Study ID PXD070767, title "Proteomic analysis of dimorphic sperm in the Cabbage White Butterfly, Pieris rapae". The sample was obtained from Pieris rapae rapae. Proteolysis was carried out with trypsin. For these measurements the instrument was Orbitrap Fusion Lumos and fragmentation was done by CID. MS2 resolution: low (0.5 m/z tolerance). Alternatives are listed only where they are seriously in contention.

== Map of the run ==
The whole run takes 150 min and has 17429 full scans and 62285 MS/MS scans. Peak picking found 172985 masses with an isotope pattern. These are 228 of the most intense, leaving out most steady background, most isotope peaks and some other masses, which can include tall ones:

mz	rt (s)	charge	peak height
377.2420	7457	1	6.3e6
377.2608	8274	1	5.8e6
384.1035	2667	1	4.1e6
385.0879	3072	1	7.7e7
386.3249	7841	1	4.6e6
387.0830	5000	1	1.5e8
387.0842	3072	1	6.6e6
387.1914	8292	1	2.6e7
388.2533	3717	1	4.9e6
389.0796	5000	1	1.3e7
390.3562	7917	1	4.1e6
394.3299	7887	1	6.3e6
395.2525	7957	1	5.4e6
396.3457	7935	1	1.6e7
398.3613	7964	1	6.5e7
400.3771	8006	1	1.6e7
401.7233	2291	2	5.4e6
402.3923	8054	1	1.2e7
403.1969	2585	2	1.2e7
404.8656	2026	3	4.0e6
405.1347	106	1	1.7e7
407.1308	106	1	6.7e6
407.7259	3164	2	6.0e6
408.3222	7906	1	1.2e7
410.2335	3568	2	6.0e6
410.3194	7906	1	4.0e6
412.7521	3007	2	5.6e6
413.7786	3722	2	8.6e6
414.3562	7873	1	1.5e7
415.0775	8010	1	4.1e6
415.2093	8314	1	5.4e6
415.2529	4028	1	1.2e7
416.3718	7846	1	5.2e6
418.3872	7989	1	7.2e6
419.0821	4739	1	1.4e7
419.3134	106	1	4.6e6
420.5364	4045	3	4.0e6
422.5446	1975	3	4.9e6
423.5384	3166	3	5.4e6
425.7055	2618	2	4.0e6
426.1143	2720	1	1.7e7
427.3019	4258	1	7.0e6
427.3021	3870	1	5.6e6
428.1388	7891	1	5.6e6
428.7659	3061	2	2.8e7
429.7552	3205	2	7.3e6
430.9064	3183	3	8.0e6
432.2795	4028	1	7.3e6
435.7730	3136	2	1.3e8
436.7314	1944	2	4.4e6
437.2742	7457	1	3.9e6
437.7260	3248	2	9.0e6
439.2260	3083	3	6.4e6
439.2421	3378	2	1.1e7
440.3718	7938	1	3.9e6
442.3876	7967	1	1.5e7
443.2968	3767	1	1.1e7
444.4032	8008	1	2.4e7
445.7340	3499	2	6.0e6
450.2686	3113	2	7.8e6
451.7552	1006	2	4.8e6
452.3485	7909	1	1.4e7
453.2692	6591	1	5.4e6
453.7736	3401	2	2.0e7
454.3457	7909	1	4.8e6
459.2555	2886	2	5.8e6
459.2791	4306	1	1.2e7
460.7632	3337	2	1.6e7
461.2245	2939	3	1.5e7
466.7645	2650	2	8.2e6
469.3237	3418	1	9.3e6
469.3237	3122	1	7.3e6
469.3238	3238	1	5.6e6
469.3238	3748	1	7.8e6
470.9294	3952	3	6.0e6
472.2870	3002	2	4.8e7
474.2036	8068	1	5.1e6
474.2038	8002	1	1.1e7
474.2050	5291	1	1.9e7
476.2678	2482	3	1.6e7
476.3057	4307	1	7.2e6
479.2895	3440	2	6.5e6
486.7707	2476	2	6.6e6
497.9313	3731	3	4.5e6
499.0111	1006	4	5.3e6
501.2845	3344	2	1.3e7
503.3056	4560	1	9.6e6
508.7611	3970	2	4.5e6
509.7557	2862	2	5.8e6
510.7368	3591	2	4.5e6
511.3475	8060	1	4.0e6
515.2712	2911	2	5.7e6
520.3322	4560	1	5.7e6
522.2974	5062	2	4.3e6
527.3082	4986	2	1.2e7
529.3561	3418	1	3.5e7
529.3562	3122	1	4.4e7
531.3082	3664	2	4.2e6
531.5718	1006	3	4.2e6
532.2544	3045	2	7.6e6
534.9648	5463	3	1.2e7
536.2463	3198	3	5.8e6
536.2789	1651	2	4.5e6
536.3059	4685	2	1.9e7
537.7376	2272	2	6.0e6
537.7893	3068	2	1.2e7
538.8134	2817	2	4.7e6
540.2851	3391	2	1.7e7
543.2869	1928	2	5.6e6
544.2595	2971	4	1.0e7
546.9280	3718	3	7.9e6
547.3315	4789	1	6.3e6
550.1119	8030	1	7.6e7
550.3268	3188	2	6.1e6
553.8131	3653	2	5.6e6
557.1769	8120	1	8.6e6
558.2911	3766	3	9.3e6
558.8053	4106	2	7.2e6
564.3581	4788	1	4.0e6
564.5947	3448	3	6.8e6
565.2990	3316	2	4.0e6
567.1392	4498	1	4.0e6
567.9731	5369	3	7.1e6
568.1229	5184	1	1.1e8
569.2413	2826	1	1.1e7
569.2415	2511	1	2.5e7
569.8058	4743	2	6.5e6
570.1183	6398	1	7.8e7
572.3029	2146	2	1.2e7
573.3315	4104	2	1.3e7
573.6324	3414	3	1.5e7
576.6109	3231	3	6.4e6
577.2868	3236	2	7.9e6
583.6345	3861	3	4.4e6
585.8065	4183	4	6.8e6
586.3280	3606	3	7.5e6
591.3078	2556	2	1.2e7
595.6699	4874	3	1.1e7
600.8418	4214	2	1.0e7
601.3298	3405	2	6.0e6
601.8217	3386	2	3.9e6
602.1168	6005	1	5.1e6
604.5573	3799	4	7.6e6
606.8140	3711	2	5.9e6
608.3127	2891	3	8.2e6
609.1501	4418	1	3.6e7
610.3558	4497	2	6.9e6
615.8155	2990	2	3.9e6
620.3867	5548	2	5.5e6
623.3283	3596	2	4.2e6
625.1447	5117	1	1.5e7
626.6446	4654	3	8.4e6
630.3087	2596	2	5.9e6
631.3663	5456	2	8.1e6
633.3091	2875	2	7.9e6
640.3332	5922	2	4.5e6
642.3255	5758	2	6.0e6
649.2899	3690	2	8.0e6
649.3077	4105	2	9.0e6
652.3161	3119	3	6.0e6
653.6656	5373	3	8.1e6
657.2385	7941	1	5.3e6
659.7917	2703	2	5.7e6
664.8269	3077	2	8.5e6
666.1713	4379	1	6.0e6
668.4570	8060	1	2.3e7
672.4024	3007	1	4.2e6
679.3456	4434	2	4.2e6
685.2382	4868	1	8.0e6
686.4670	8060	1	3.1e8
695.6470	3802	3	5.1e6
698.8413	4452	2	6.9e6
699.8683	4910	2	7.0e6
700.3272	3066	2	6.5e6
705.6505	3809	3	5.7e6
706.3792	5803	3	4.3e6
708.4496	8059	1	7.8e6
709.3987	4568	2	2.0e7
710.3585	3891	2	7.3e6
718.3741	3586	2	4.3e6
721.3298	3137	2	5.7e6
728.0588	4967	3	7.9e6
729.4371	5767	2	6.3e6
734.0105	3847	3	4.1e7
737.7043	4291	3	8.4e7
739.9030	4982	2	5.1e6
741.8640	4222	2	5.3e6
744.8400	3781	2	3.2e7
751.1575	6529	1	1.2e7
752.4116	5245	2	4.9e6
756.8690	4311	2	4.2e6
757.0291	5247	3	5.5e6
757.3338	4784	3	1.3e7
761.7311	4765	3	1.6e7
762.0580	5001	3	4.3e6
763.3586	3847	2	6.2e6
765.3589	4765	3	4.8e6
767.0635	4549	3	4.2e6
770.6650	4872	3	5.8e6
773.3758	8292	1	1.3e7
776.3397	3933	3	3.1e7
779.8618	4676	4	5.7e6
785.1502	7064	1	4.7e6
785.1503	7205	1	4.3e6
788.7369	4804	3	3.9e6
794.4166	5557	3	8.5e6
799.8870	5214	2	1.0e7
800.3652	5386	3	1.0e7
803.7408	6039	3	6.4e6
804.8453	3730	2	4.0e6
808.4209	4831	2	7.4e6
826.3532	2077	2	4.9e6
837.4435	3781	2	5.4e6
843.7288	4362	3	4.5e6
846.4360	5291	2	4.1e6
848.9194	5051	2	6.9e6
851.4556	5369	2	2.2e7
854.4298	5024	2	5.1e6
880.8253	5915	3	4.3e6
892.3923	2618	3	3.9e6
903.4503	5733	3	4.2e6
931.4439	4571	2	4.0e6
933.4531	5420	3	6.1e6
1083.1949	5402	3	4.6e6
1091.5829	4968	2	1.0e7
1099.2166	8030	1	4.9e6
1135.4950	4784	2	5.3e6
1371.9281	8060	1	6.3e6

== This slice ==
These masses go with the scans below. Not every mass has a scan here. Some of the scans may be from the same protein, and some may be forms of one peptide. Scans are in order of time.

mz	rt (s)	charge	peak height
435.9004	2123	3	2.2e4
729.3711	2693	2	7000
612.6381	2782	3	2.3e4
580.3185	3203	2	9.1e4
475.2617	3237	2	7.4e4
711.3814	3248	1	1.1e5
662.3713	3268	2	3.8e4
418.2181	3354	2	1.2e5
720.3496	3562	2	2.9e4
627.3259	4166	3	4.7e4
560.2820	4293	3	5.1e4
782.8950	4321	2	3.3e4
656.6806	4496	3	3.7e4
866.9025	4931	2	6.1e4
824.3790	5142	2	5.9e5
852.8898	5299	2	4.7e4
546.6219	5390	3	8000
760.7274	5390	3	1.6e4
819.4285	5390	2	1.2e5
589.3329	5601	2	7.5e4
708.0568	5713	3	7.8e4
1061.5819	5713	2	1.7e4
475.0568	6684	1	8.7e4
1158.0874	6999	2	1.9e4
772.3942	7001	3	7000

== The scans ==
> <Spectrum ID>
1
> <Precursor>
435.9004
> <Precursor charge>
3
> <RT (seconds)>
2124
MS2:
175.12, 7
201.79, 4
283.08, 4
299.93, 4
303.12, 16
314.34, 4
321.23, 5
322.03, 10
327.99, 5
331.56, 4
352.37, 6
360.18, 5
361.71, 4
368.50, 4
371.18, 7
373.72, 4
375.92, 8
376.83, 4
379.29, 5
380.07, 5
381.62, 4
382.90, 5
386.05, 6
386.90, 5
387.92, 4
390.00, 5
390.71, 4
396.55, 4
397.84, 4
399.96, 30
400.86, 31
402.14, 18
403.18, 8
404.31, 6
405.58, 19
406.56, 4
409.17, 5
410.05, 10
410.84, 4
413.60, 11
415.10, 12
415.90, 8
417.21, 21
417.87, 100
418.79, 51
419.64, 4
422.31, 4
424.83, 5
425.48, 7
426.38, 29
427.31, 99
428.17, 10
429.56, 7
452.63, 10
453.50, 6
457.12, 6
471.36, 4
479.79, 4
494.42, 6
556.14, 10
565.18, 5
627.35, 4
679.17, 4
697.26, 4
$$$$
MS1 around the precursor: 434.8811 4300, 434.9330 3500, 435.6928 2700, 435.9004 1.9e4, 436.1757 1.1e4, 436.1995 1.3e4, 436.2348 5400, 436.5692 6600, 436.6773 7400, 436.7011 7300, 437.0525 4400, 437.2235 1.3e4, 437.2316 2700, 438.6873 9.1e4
Labelled peaks: 175.12 y1 +R, 303.12 y2 +Q, 402.14 y3 +V, 565.18 y4 +Y, 386.05 b3 +KEQ, 457.12 b4 +A, 556.14 b5 +V, 627.35 b6 +A, 452.63 b8^2 +NY
Suggested sequence: KEQAVANYVQR 99%

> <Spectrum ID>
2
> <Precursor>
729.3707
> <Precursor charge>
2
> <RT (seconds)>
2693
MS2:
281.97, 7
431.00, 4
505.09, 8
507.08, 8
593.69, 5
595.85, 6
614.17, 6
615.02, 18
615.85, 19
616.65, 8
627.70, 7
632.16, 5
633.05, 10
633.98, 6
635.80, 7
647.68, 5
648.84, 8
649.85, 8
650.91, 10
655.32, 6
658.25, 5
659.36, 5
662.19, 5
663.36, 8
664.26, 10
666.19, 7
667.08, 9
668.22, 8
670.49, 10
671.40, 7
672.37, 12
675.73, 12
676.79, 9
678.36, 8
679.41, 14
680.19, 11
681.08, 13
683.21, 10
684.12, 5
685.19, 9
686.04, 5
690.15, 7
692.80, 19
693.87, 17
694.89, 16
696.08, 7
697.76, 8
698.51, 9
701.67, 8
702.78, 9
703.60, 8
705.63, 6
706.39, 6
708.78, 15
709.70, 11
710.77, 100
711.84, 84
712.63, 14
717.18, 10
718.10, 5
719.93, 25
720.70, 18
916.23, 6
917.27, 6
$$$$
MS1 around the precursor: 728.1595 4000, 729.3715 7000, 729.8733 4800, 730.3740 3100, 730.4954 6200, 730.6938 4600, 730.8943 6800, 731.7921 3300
Labelled peaks: 679.41 b6
Suggested sequence: VLESIHQENFNK 30%; or something else 70%

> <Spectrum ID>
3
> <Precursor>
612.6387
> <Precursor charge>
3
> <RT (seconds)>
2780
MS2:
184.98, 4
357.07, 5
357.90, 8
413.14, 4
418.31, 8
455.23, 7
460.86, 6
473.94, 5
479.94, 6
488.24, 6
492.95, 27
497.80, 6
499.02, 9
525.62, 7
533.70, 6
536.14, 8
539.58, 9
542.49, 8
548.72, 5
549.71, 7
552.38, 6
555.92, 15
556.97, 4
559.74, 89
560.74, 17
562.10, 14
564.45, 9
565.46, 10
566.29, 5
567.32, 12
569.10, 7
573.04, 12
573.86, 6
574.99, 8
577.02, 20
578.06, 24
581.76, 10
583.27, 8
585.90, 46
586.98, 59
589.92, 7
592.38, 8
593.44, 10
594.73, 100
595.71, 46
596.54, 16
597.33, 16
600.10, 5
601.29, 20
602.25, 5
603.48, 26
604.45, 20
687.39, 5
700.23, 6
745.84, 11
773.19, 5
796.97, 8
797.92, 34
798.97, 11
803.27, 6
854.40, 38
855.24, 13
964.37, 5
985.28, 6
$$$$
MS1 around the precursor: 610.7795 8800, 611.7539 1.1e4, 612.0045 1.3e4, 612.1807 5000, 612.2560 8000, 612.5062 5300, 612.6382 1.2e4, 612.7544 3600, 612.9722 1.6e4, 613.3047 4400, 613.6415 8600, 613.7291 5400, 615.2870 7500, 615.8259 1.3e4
Labelled peaks: 418.31 y3 +NER, 492.95 y9^2, 797.92 y14^2, 854.40 y15^2 +I
Suggested sequence: KISWISHPDGPAENER 90%

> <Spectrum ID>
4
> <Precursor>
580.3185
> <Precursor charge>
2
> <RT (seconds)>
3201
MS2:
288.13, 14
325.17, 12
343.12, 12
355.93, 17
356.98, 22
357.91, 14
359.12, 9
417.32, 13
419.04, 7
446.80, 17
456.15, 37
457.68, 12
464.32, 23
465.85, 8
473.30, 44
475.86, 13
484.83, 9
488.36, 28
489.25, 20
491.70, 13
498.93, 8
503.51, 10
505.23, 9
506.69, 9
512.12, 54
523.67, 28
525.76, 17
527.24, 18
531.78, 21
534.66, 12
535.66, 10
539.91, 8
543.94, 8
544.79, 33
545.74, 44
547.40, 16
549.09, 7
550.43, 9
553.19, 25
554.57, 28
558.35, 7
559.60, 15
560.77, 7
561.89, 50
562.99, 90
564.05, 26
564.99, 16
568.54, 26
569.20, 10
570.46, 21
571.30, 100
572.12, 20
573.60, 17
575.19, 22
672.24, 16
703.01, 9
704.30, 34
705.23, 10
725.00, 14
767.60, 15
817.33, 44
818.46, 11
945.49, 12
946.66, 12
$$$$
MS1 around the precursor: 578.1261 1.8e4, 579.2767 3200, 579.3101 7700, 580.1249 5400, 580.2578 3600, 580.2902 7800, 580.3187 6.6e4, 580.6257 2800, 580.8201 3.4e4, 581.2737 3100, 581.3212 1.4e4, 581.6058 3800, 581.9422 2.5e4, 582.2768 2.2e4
Labelled peaks: 288.13 y2 +LR, 575.19 y5 +SAE, 704.30 y6 +E, 817.33 y7 +L, 945.49 y8 +Q, 473.30 y8^2, 523.67 y9^2 +T, 343.12 b3 +LTQ, 456.15 b4 +L, 672.24 b6 +ES, 325.17 b3-18, 571.30 parent-18^2, 705.23 y6+i, 818.46 y7+i
Suggested sequence: LTQLESAELR 99%

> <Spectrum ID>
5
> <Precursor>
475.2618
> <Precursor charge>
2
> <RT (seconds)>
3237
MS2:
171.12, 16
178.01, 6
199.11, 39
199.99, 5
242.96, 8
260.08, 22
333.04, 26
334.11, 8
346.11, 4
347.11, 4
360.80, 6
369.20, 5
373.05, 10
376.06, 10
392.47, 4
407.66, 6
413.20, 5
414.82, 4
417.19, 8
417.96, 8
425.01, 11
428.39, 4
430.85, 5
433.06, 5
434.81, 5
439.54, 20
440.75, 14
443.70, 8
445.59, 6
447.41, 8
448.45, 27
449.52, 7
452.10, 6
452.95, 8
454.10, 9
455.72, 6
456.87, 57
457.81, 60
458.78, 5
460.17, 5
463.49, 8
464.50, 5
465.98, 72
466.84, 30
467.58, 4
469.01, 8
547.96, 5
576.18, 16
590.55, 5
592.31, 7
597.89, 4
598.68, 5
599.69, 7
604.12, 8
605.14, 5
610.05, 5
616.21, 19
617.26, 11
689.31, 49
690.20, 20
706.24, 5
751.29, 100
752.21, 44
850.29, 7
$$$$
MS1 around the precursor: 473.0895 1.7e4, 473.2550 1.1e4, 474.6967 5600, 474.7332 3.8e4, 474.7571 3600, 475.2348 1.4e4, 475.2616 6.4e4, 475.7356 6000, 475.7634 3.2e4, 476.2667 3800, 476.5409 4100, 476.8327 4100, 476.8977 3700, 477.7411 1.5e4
Labelled peaks: 604.12 y5, 751.29 y6 +F, 376.06 y6^2, 850.29 y7 +V, 199.11 b2 +VV, 346.11 b3 +F, 447.41 b4 +T, 706.24 b6 +C[Carbamidomethyl]V, 171.12 a2, 465.98 parent-18^2, 752.21 y6+i
Suggested sequence: VVFTC[Carbamidomethyl]VPK 95%

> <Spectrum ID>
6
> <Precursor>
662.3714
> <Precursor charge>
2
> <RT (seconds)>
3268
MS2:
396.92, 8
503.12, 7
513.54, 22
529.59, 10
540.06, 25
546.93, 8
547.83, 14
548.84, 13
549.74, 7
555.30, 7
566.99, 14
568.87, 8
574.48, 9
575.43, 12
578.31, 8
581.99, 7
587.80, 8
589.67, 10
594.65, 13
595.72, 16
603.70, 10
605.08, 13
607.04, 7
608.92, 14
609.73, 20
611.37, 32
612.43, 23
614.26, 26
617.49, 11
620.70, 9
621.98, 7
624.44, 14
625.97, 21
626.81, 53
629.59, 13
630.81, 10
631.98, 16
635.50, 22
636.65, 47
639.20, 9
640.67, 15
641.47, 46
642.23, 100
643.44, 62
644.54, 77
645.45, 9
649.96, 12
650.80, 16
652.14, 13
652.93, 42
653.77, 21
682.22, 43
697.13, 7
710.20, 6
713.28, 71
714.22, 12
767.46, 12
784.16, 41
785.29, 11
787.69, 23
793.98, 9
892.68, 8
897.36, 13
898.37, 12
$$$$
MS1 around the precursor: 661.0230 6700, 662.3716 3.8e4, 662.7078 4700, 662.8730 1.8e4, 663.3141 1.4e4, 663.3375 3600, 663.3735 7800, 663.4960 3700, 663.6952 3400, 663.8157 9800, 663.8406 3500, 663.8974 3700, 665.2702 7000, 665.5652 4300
Labelled peaks: 642.23 y6, 713.28 y7 +A, 784.16 y8 +A, 897.36 y9 +L, 540.06 b5, 611.37 b6 +A, 682.22 b7 +A, 652.93 parent-18^2, 714.22 y7+i, 785.29 y8+i
Suggested sequence: VQQALAAPGALER 99%

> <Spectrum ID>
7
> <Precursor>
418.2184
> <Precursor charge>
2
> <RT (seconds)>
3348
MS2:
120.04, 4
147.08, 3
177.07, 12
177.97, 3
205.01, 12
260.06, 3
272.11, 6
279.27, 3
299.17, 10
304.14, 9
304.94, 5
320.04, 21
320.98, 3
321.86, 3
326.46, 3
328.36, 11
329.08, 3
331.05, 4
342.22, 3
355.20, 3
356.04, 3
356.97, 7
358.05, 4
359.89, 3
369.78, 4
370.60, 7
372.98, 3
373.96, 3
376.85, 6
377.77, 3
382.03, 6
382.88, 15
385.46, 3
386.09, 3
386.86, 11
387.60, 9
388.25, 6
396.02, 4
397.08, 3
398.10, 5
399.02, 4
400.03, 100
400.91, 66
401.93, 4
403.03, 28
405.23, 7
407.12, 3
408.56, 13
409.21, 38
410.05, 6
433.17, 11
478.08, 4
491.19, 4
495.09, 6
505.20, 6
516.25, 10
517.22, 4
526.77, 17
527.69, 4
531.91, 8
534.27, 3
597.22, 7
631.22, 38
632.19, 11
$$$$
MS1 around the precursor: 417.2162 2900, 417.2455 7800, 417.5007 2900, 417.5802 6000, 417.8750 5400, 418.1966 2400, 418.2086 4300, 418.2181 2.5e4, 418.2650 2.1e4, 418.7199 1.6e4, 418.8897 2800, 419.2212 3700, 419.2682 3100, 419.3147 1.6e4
Labelled peaks: 304.14 y2 +ER, 403.03 y3 +V, 516.25 y4 +I, 631.22 y5 +D, 205.01 b2 +GF, 320.04 b3 +D, 433.17 b4 +I, 386.09 y3-17, 177.07 a2, 409.21 parent-18^2, 120.04 imm F, 517.22 y4+i, 632.19 y5+i
Suggested sequence: GFDIVER 85%; or something else 15%

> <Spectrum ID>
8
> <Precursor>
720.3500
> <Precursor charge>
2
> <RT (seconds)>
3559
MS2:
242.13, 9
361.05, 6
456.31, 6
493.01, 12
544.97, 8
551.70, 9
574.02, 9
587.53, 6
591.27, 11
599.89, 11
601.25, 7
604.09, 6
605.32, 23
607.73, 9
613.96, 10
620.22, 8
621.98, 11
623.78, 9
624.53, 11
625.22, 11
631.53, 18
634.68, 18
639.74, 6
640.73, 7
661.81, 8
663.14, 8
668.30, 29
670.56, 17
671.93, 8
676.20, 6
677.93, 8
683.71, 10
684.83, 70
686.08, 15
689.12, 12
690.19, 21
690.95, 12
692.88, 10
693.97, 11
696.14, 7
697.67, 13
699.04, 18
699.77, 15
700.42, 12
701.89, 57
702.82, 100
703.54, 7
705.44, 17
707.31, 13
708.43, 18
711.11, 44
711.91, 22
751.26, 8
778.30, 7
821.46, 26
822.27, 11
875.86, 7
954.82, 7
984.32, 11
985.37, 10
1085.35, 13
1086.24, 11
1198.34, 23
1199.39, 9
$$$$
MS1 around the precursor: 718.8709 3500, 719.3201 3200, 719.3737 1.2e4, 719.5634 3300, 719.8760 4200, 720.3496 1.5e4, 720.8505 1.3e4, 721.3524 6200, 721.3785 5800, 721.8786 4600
Labelled peaks: 361.05 y3 +ADR, 690.19 y6 +NSQ, 821.46 y7 +M, 984.32 y8 +Y, 1085.35 y9 +T, 1198.34 y10 +L, 599.89 y10^2, 242.13 b2 +LQ, 456.31 b4 +LT, 601.25 b5-18, 591.27 a5, 711.11 parent-18^2, 822.27 y7+i, 1086.24 y9+i, 1199.39 y10+i
Suggested sequence: LQLTYMNSQADR 99%

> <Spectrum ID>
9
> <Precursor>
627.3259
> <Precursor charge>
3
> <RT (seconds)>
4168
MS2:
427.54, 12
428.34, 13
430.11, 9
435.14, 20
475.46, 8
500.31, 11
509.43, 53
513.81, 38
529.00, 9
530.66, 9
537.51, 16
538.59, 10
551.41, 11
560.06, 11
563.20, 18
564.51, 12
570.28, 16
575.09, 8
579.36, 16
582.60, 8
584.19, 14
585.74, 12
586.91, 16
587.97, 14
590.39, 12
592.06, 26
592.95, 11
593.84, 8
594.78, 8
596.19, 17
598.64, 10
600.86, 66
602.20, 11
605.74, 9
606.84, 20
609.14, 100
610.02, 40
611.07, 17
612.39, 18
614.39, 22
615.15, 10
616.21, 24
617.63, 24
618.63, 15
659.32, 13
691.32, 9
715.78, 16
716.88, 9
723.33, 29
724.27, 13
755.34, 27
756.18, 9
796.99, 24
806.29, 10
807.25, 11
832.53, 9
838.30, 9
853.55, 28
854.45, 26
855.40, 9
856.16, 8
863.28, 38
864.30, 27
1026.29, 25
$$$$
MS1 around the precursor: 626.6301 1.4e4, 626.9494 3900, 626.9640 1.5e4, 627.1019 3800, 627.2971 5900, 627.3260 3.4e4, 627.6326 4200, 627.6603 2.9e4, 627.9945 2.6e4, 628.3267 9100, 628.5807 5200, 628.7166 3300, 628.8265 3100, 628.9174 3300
Labelled peaks: 435.14 y3 +FLR, 563.20 y4 +Q, 691.32 y5 +Q, 806.29 y6 +D, 863.28 y7 +G, 513.81 y8^2 +Y, 598.64 y10^2 +AV, 755.34 b7, 509.43 b9^2 +VY, 659.32 b12^2 +GDQ, 723.33 b13^2 +Q, 796.99 b14^2 +F, 853.55 b15^2 or y15-18^2, 756.18 b7+i, 864.30 y7+i
Suggested sequence: REELGVAVYGDQQFLR 99%

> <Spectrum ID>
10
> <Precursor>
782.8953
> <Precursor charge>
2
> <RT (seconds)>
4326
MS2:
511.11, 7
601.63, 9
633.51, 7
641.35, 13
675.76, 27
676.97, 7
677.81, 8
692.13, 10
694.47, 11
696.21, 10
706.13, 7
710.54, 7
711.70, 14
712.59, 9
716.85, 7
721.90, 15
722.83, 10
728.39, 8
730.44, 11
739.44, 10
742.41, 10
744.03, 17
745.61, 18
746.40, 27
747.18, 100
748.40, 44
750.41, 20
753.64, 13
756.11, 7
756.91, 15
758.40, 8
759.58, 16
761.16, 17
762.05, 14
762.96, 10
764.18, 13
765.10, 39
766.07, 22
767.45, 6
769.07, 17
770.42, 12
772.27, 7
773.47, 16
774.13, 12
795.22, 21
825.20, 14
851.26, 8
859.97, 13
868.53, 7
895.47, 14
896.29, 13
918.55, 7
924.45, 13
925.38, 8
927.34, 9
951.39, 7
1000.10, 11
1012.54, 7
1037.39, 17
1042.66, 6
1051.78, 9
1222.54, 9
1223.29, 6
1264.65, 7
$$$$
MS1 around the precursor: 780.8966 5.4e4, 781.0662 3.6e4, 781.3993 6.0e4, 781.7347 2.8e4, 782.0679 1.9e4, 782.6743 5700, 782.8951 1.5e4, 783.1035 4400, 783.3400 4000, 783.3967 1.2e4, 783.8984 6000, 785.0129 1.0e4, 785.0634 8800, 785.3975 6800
Labelled peaks: 696.21 y6, 795.22 y7 +V, 924.45 y8 +E, 1037.39 y9 +L, 1222.54 y11 +NA, 675.76 y12^2 +Q, 641.35 b6, 770.42 b7 +E, 511.11 b5-17, 851.26 b8-18, 774.13 parent-18^2, 925.38 y8+i
Suggested sequence: TLQNALEVDDFTAK 90%

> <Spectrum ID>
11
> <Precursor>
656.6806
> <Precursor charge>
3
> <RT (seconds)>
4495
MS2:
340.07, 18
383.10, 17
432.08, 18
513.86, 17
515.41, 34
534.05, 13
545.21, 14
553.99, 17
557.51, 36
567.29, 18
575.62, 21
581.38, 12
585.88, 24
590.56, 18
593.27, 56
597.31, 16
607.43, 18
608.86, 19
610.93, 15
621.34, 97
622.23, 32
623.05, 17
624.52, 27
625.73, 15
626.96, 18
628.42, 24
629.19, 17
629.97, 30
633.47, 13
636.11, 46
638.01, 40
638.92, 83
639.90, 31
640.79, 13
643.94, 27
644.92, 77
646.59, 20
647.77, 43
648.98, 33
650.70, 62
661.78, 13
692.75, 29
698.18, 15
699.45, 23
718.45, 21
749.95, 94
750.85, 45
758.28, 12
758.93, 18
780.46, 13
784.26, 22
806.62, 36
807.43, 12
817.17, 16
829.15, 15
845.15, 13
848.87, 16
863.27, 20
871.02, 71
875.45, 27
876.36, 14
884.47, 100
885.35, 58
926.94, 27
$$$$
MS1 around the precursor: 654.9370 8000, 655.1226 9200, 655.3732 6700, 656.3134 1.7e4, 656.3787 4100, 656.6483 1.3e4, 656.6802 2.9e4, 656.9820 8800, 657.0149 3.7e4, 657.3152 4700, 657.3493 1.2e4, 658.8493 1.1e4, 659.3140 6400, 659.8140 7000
Labelled peaks: 515.41 y5, 628.42 y6 +L, 513.86 y10^2, 557.51 y11^2 +S, 749.95 y15^2, 806.62 y16^2 +I, 871.02 y17^2 +E, 567.29 b5-17, 593.27 y12^2 or b12-18^2, 650.70 parent-18^3
Suggested sequence: QVEINSIASGFGHLGPVSR 99%

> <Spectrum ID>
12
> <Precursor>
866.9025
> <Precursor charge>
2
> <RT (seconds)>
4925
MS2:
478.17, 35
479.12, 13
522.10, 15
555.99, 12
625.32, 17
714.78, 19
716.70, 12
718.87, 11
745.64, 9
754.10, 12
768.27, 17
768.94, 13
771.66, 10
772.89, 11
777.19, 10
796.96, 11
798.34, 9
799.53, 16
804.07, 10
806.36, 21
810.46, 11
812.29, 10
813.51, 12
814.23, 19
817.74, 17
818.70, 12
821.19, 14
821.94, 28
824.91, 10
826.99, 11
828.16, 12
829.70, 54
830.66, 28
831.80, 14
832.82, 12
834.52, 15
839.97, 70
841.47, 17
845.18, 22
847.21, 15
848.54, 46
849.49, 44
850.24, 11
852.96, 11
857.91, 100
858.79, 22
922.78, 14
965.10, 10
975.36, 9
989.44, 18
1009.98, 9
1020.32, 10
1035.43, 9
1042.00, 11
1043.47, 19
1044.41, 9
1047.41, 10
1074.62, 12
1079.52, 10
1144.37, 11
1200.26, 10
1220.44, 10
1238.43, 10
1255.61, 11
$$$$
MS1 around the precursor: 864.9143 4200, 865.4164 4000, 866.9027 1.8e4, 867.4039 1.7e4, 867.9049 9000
Labelled peaks: none made
Suggested sequence: no reliable match

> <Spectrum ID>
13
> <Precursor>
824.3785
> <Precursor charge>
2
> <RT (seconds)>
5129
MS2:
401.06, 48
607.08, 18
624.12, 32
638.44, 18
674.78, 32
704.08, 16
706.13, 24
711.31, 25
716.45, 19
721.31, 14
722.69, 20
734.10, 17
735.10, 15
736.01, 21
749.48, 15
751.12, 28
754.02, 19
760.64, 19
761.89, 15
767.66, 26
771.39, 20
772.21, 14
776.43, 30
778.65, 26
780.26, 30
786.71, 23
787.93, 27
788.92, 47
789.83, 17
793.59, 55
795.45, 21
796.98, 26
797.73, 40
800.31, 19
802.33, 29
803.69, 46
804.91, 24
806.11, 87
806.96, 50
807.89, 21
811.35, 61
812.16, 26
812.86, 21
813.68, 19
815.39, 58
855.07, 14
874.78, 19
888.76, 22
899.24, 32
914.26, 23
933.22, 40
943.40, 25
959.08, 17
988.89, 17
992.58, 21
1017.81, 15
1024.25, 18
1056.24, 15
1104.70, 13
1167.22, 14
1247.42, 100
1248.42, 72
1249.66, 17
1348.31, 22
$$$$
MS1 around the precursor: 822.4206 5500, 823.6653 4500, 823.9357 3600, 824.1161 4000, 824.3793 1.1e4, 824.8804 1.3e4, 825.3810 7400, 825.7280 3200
Labelled peaks: 1247.42 y9, 624.12 y9^2, 1348.31 y10 +T, 674.78 y10^2, 401.06 b4, 815.39 parent-18^2, 1248.42 y9+i
Suggested sequence: DALTPEDIYEYYR 85%; or something else 15%

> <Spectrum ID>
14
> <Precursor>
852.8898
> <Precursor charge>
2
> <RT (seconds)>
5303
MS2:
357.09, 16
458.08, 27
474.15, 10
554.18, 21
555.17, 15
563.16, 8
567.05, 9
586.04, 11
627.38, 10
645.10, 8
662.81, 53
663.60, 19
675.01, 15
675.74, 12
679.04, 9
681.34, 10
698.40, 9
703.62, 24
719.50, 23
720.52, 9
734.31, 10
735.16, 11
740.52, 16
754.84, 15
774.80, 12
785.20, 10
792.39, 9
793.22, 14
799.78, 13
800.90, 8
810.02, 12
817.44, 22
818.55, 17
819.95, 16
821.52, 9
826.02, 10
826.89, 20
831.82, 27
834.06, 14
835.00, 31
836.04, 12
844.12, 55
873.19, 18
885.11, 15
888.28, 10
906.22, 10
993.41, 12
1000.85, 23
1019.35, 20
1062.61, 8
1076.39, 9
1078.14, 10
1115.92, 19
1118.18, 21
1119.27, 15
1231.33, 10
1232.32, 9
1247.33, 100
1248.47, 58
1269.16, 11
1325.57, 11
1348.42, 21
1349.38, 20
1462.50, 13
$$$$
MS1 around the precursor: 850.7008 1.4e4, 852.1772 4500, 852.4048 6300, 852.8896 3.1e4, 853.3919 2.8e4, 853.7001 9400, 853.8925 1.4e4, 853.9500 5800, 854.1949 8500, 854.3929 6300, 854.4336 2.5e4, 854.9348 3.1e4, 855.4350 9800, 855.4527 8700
Labelled peaks: 793.22 y5, 906.22 y6 +I, 1247.33 y9 +PED, 1348.42 y10 +T, 357.09 b3 +[Carbamidomethyl]-DAL, 458.08 b4 +T, 888.28 y6-18, 844.12 parent-18^2, 1248.47 y9+i
Suggested sequence: [Carbamidomethyl]-DALTPEDIYEYYR 35%; or something else 65%

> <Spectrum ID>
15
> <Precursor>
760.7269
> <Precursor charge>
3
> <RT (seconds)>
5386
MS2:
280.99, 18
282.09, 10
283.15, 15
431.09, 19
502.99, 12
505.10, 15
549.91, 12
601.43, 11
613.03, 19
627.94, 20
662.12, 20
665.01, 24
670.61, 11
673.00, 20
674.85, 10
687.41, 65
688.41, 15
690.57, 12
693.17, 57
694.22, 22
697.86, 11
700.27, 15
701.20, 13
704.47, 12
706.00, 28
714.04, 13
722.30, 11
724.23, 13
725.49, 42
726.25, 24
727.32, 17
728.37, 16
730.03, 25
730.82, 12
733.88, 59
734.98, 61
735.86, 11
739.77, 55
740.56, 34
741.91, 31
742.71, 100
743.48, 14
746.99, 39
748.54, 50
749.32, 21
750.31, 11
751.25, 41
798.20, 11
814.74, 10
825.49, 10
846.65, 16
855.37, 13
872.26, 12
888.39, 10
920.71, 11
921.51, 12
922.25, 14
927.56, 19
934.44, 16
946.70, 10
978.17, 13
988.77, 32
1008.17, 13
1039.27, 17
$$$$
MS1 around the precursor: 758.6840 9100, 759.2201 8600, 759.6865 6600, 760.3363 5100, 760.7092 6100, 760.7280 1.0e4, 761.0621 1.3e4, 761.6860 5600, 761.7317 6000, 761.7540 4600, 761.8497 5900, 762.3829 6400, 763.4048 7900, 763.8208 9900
Labelled peaks: none made
Suggested sequence: none found

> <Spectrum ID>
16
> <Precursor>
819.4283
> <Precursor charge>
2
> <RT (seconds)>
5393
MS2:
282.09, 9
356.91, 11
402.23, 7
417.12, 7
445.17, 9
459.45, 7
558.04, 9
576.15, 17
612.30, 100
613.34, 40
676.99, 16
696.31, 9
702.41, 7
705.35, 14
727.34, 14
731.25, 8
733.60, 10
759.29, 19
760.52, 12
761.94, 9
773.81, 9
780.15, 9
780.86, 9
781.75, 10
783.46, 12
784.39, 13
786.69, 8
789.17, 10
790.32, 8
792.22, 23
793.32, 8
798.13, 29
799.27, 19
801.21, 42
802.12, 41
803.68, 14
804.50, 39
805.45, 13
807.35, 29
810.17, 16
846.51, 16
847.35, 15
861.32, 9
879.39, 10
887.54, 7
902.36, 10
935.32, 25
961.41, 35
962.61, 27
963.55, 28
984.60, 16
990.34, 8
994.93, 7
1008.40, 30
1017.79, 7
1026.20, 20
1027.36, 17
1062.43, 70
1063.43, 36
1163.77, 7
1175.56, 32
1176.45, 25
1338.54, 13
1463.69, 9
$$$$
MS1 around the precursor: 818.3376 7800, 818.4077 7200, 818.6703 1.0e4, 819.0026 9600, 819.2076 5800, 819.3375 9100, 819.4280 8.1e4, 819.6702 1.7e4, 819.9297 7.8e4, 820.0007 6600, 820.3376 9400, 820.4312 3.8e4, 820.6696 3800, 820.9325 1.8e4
Labelled peaks: 612.30 y5, 759.29 y6 +F, 846.51 y7 +S, 961.41 y8 +D, 1062.43 y9 +T, 1175.56 y10 +L, 1338.54 y11 +Y, 705.35 y12^2 +A, 576.15 b5, 792.22 b7 +TD, 879.39 b8 +S, 1463.69 b13, 282.09 b3-18, 445.17 b4-18, 861.32 b8-18, 1008.40 b9-18, 810.17 parent-18^2, 613.34 y5+i, 793.32 b7+i, 1063.43 y9+i, 1176.45 y10+i
Suggested sequence: EVAYLTDSFPNLIR 99%

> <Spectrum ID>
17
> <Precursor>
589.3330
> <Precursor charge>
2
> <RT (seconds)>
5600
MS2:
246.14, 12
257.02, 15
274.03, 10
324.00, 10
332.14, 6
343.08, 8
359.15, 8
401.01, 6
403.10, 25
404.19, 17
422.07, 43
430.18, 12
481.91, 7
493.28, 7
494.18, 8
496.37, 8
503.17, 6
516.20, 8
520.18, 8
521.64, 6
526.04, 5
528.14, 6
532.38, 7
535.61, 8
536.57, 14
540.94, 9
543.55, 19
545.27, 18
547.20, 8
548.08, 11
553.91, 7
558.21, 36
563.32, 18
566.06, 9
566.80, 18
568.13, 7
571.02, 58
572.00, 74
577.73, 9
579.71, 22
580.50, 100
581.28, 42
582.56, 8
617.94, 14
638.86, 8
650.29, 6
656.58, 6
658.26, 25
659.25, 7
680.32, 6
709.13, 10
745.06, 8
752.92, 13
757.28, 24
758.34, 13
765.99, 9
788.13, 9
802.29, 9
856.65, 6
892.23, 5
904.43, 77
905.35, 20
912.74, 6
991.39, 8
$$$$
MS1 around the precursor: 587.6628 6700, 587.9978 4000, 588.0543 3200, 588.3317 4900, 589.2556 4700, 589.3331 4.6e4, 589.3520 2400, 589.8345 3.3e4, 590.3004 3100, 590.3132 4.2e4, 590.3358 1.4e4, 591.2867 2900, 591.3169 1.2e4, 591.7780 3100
Labelled peaks: 246.14 y2 +VK, 359.15 y3 +I, 430.18 y4 +A, 658.26 y6 +DI, 757.28 y7 +V, 904.43 y8 +F, 991.39 y9 +S, 496.37 y9^2, 274.03 b2 +WS, 520.18 b4 +FV, 403.10 b3-18, 580.50 parent-18^2, 659.25 y6+i, 758.34 y7+i, 905.35 y8+i
Suggested sequence: WSFVDIAIVK 99%

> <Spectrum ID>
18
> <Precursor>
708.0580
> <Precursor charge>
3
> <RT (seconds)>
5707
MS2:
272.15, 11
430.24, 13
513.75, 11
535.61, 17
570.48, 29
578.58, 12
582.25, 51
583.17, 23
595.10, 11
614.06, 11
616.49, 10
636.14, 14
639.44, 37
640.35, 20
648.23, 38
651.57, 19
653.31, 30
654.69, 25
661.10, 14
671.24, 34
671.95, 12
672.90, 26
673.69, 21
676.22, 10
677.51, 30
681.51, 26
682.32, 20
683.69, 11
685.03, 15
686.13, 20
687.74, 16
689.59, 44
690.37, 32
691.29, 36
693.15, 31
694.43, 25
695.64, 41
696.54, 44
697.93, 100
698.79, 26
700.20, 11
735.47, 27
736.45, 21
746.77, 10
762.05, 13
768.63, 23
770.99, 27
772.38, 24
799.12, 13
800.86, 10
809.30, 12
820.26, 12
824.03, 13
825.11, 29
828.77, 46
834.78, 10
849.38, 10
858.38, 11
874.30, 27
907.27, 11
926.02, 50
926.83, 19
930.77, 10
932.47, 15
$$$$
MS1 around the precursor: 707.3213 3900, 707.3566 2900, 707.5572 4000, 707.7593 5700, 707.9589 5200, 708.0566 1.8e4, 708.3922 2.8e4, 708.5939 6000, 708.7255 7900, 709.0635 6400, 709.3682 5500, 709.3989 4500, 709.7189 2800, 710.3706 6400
Labelled peaks: 272.15 y2 +PR, 582.25 y5 +PNV, 653.31 y6 +A, 809.30 y8 +VG, 430.24 b4, 671.24 b6 +QI, 570.48 b10^2, 614.06 b11^2 +S, 735.47 b14^2 +SVG, 770.99 b15^2 +A, 926.02 b18^2 +PNV, 697.93 b13-18^2, 583.17 y5+i
Suggested sequence: TSLQQINQLLSSVGAPNVPR 90%

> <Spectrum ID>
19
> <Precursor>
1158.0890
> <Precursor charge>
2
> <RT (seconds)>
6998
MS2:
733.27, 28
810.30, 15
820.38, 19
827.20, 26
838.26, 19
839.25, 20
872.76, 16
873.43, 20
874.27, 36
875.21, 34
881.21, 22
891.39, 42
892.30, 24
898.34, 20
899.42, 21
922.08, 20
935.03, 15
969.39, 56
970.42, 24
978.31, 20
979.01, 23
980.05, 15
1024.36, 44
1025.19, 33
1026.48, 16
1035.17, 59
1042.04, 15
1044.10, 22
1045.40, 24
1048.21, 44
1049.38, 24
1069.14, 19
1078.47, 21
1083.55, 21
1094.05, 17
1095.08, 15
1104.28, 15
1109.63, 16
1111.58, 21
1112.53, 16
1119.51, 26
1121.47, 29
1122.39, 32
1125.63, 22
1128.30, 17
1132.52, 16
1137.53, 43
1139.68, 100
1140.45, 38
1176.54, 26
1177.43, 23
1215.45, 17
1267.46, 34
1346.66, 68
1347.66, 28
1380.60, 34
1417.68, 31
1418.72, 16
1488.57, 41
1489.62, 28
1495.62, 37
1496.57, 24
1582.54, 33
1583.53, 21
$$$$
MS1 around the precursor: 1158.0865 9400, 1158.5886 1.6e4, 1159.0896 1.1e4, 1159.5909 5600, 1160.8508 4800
Labelled peaks: 733.27 y6, 820.38 y7 +S, 1119.51 y10 +ALD, 1176.54 y11 +G, 1346.66 y13 +GL, 1417.68 y14 +A, 1488.57 y15 +A, 827.20 b9, 898.34 b10 +A, 969.39 b11 +A, 1026.48 b12 +G, 1267.46 b15 +LGA, 1380.60 b16 +L, 1495.62 b17 +D, 1582.54 b18 +S, 810.30 b9-17, 881.21 b10-17, 1121.47 b13-18, 1122.39 b13-17, 970.42 b11+i, 1177.43 y11+i, 1347.66 y13+i, 1418.72 y14+i, 1489.62 y15+i, 1496.57 b17+i, 1583.53 b18+i
Suggested sequence: LADANEGGVAAGLGALDSPYLLDL 90%

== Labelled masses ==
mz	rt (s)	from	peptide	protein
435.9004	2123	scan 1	KEQAVANYVQR	Uncharacterized protein (A0A821L4P9)
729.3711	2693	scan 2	VLESIHQENFNK (only a guess)	Uncharacterized protein (A0A821L4P9), if the peptide is right
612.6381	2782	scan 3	KISWISHPDGPAENER	Peptidase S1 domain-containing protein (A0A821VPJ1)
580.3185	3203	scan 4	LTQLESAELR	Uncharacterized protein (A0A821L4P9)
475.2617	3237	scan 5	VVFTC[Carbamidomethyl]VPK	Peptidase S1 domain-containing protein (A0A821VPJ1)
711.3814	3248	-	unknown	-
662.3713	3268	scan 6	VQQALAAPGALER	Glutathione synthetase (A0A821SEX1)
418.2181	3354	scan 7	GFDIVER	Peptidase S1 domain-containing protein (A0A821VPJ1)
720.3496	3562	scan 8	LQLTYMNSQADR	Uncharacterized protein (A0A821L4P9)
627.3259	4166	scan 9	REELGVAVYGDQQFLR	Uncharacterized protein (A0A821L4P9)
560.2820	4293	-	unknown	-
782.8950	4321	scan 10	TLQNALEVDDFTAK	Glutathione synthetase (A0A821SEX1)
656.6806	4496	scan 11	QVEINSIASGFGHLGPVSR	Glutathione synthetase (A0A821SEX1)
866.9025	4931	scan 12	unknown	-
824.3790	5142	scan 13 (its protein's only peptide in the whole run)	DALTPEDIYEYYR	Uncharacterized protein (A0A821SVE8) (rests on one peptide)
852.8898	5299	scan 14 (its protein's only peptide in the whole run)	[Carbamidomethyl]-DALTPEDIYEYYR (only a guess)	Uncharacterized protein (A0A821SVE8), if the peptide is right (rests on one peptide)
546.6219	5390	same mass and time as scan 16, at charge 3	EVAYLTDSFPNLIR	Uncharacterized protein (A0A821L4P9)
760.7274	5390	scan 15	unknown	-
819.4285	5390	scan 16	EVAYLTDSFPNLIR	Uncharacterized protein (A0A821L4P9)
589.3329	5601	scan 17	WSFVDIAIVK	Peptidase S1 domain-containing protein (A0A821VPJ1)
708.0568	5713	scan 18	TSLQQINQLLSSVGAPNVPR	Uncharacterized protein (A0A821L4P9)
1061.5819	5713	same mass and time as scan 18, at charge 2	TSLQQINQLLSSVGAPNVPR	Uncharacterized protein (A0A821L4P9)
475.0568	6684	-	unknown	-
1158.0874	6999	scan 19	LADANEGGVAAGLGALDSPYLLDL	Glutathione synthetase (A0A821SEX1)
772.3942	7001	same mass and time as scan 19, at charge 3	LADANEGGVAAGLGALDSPYLLDL	Glutathione synthetase (A0A821SEX1)

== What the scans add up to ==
- Scans 1, 4, 8, 9, 16 and 18: 6 peptides of Uncharacterized protein (PMACD_LOCUS325, A0A821L4P9, Pieris macdunnoughi). These scans cover residues 66-81, 90-101, 133-142, 158-168, 260-273 and 411-430 of its 552 residues. Scan 2 may belong here too.
- Scans 3, 5, 7 and 17: 4 peptides of Peptidase S1 domain-containing protein (PMACD_LOCUS12247, A0A821VPJ1, Pieris macdunnoughi). These scans cover residues 106-113, 125-134 and 376-398 of its 414 residues.
- Scans 6, 10, 11 and 19: 4 peptides of Glutathione synthetase (PMACD_LOCUS7691, A0A821SEX1, Pieris macdunnoughi). These scans cover residues 92-105, 155-173, 323-335 and 470-493 of its 493 residues.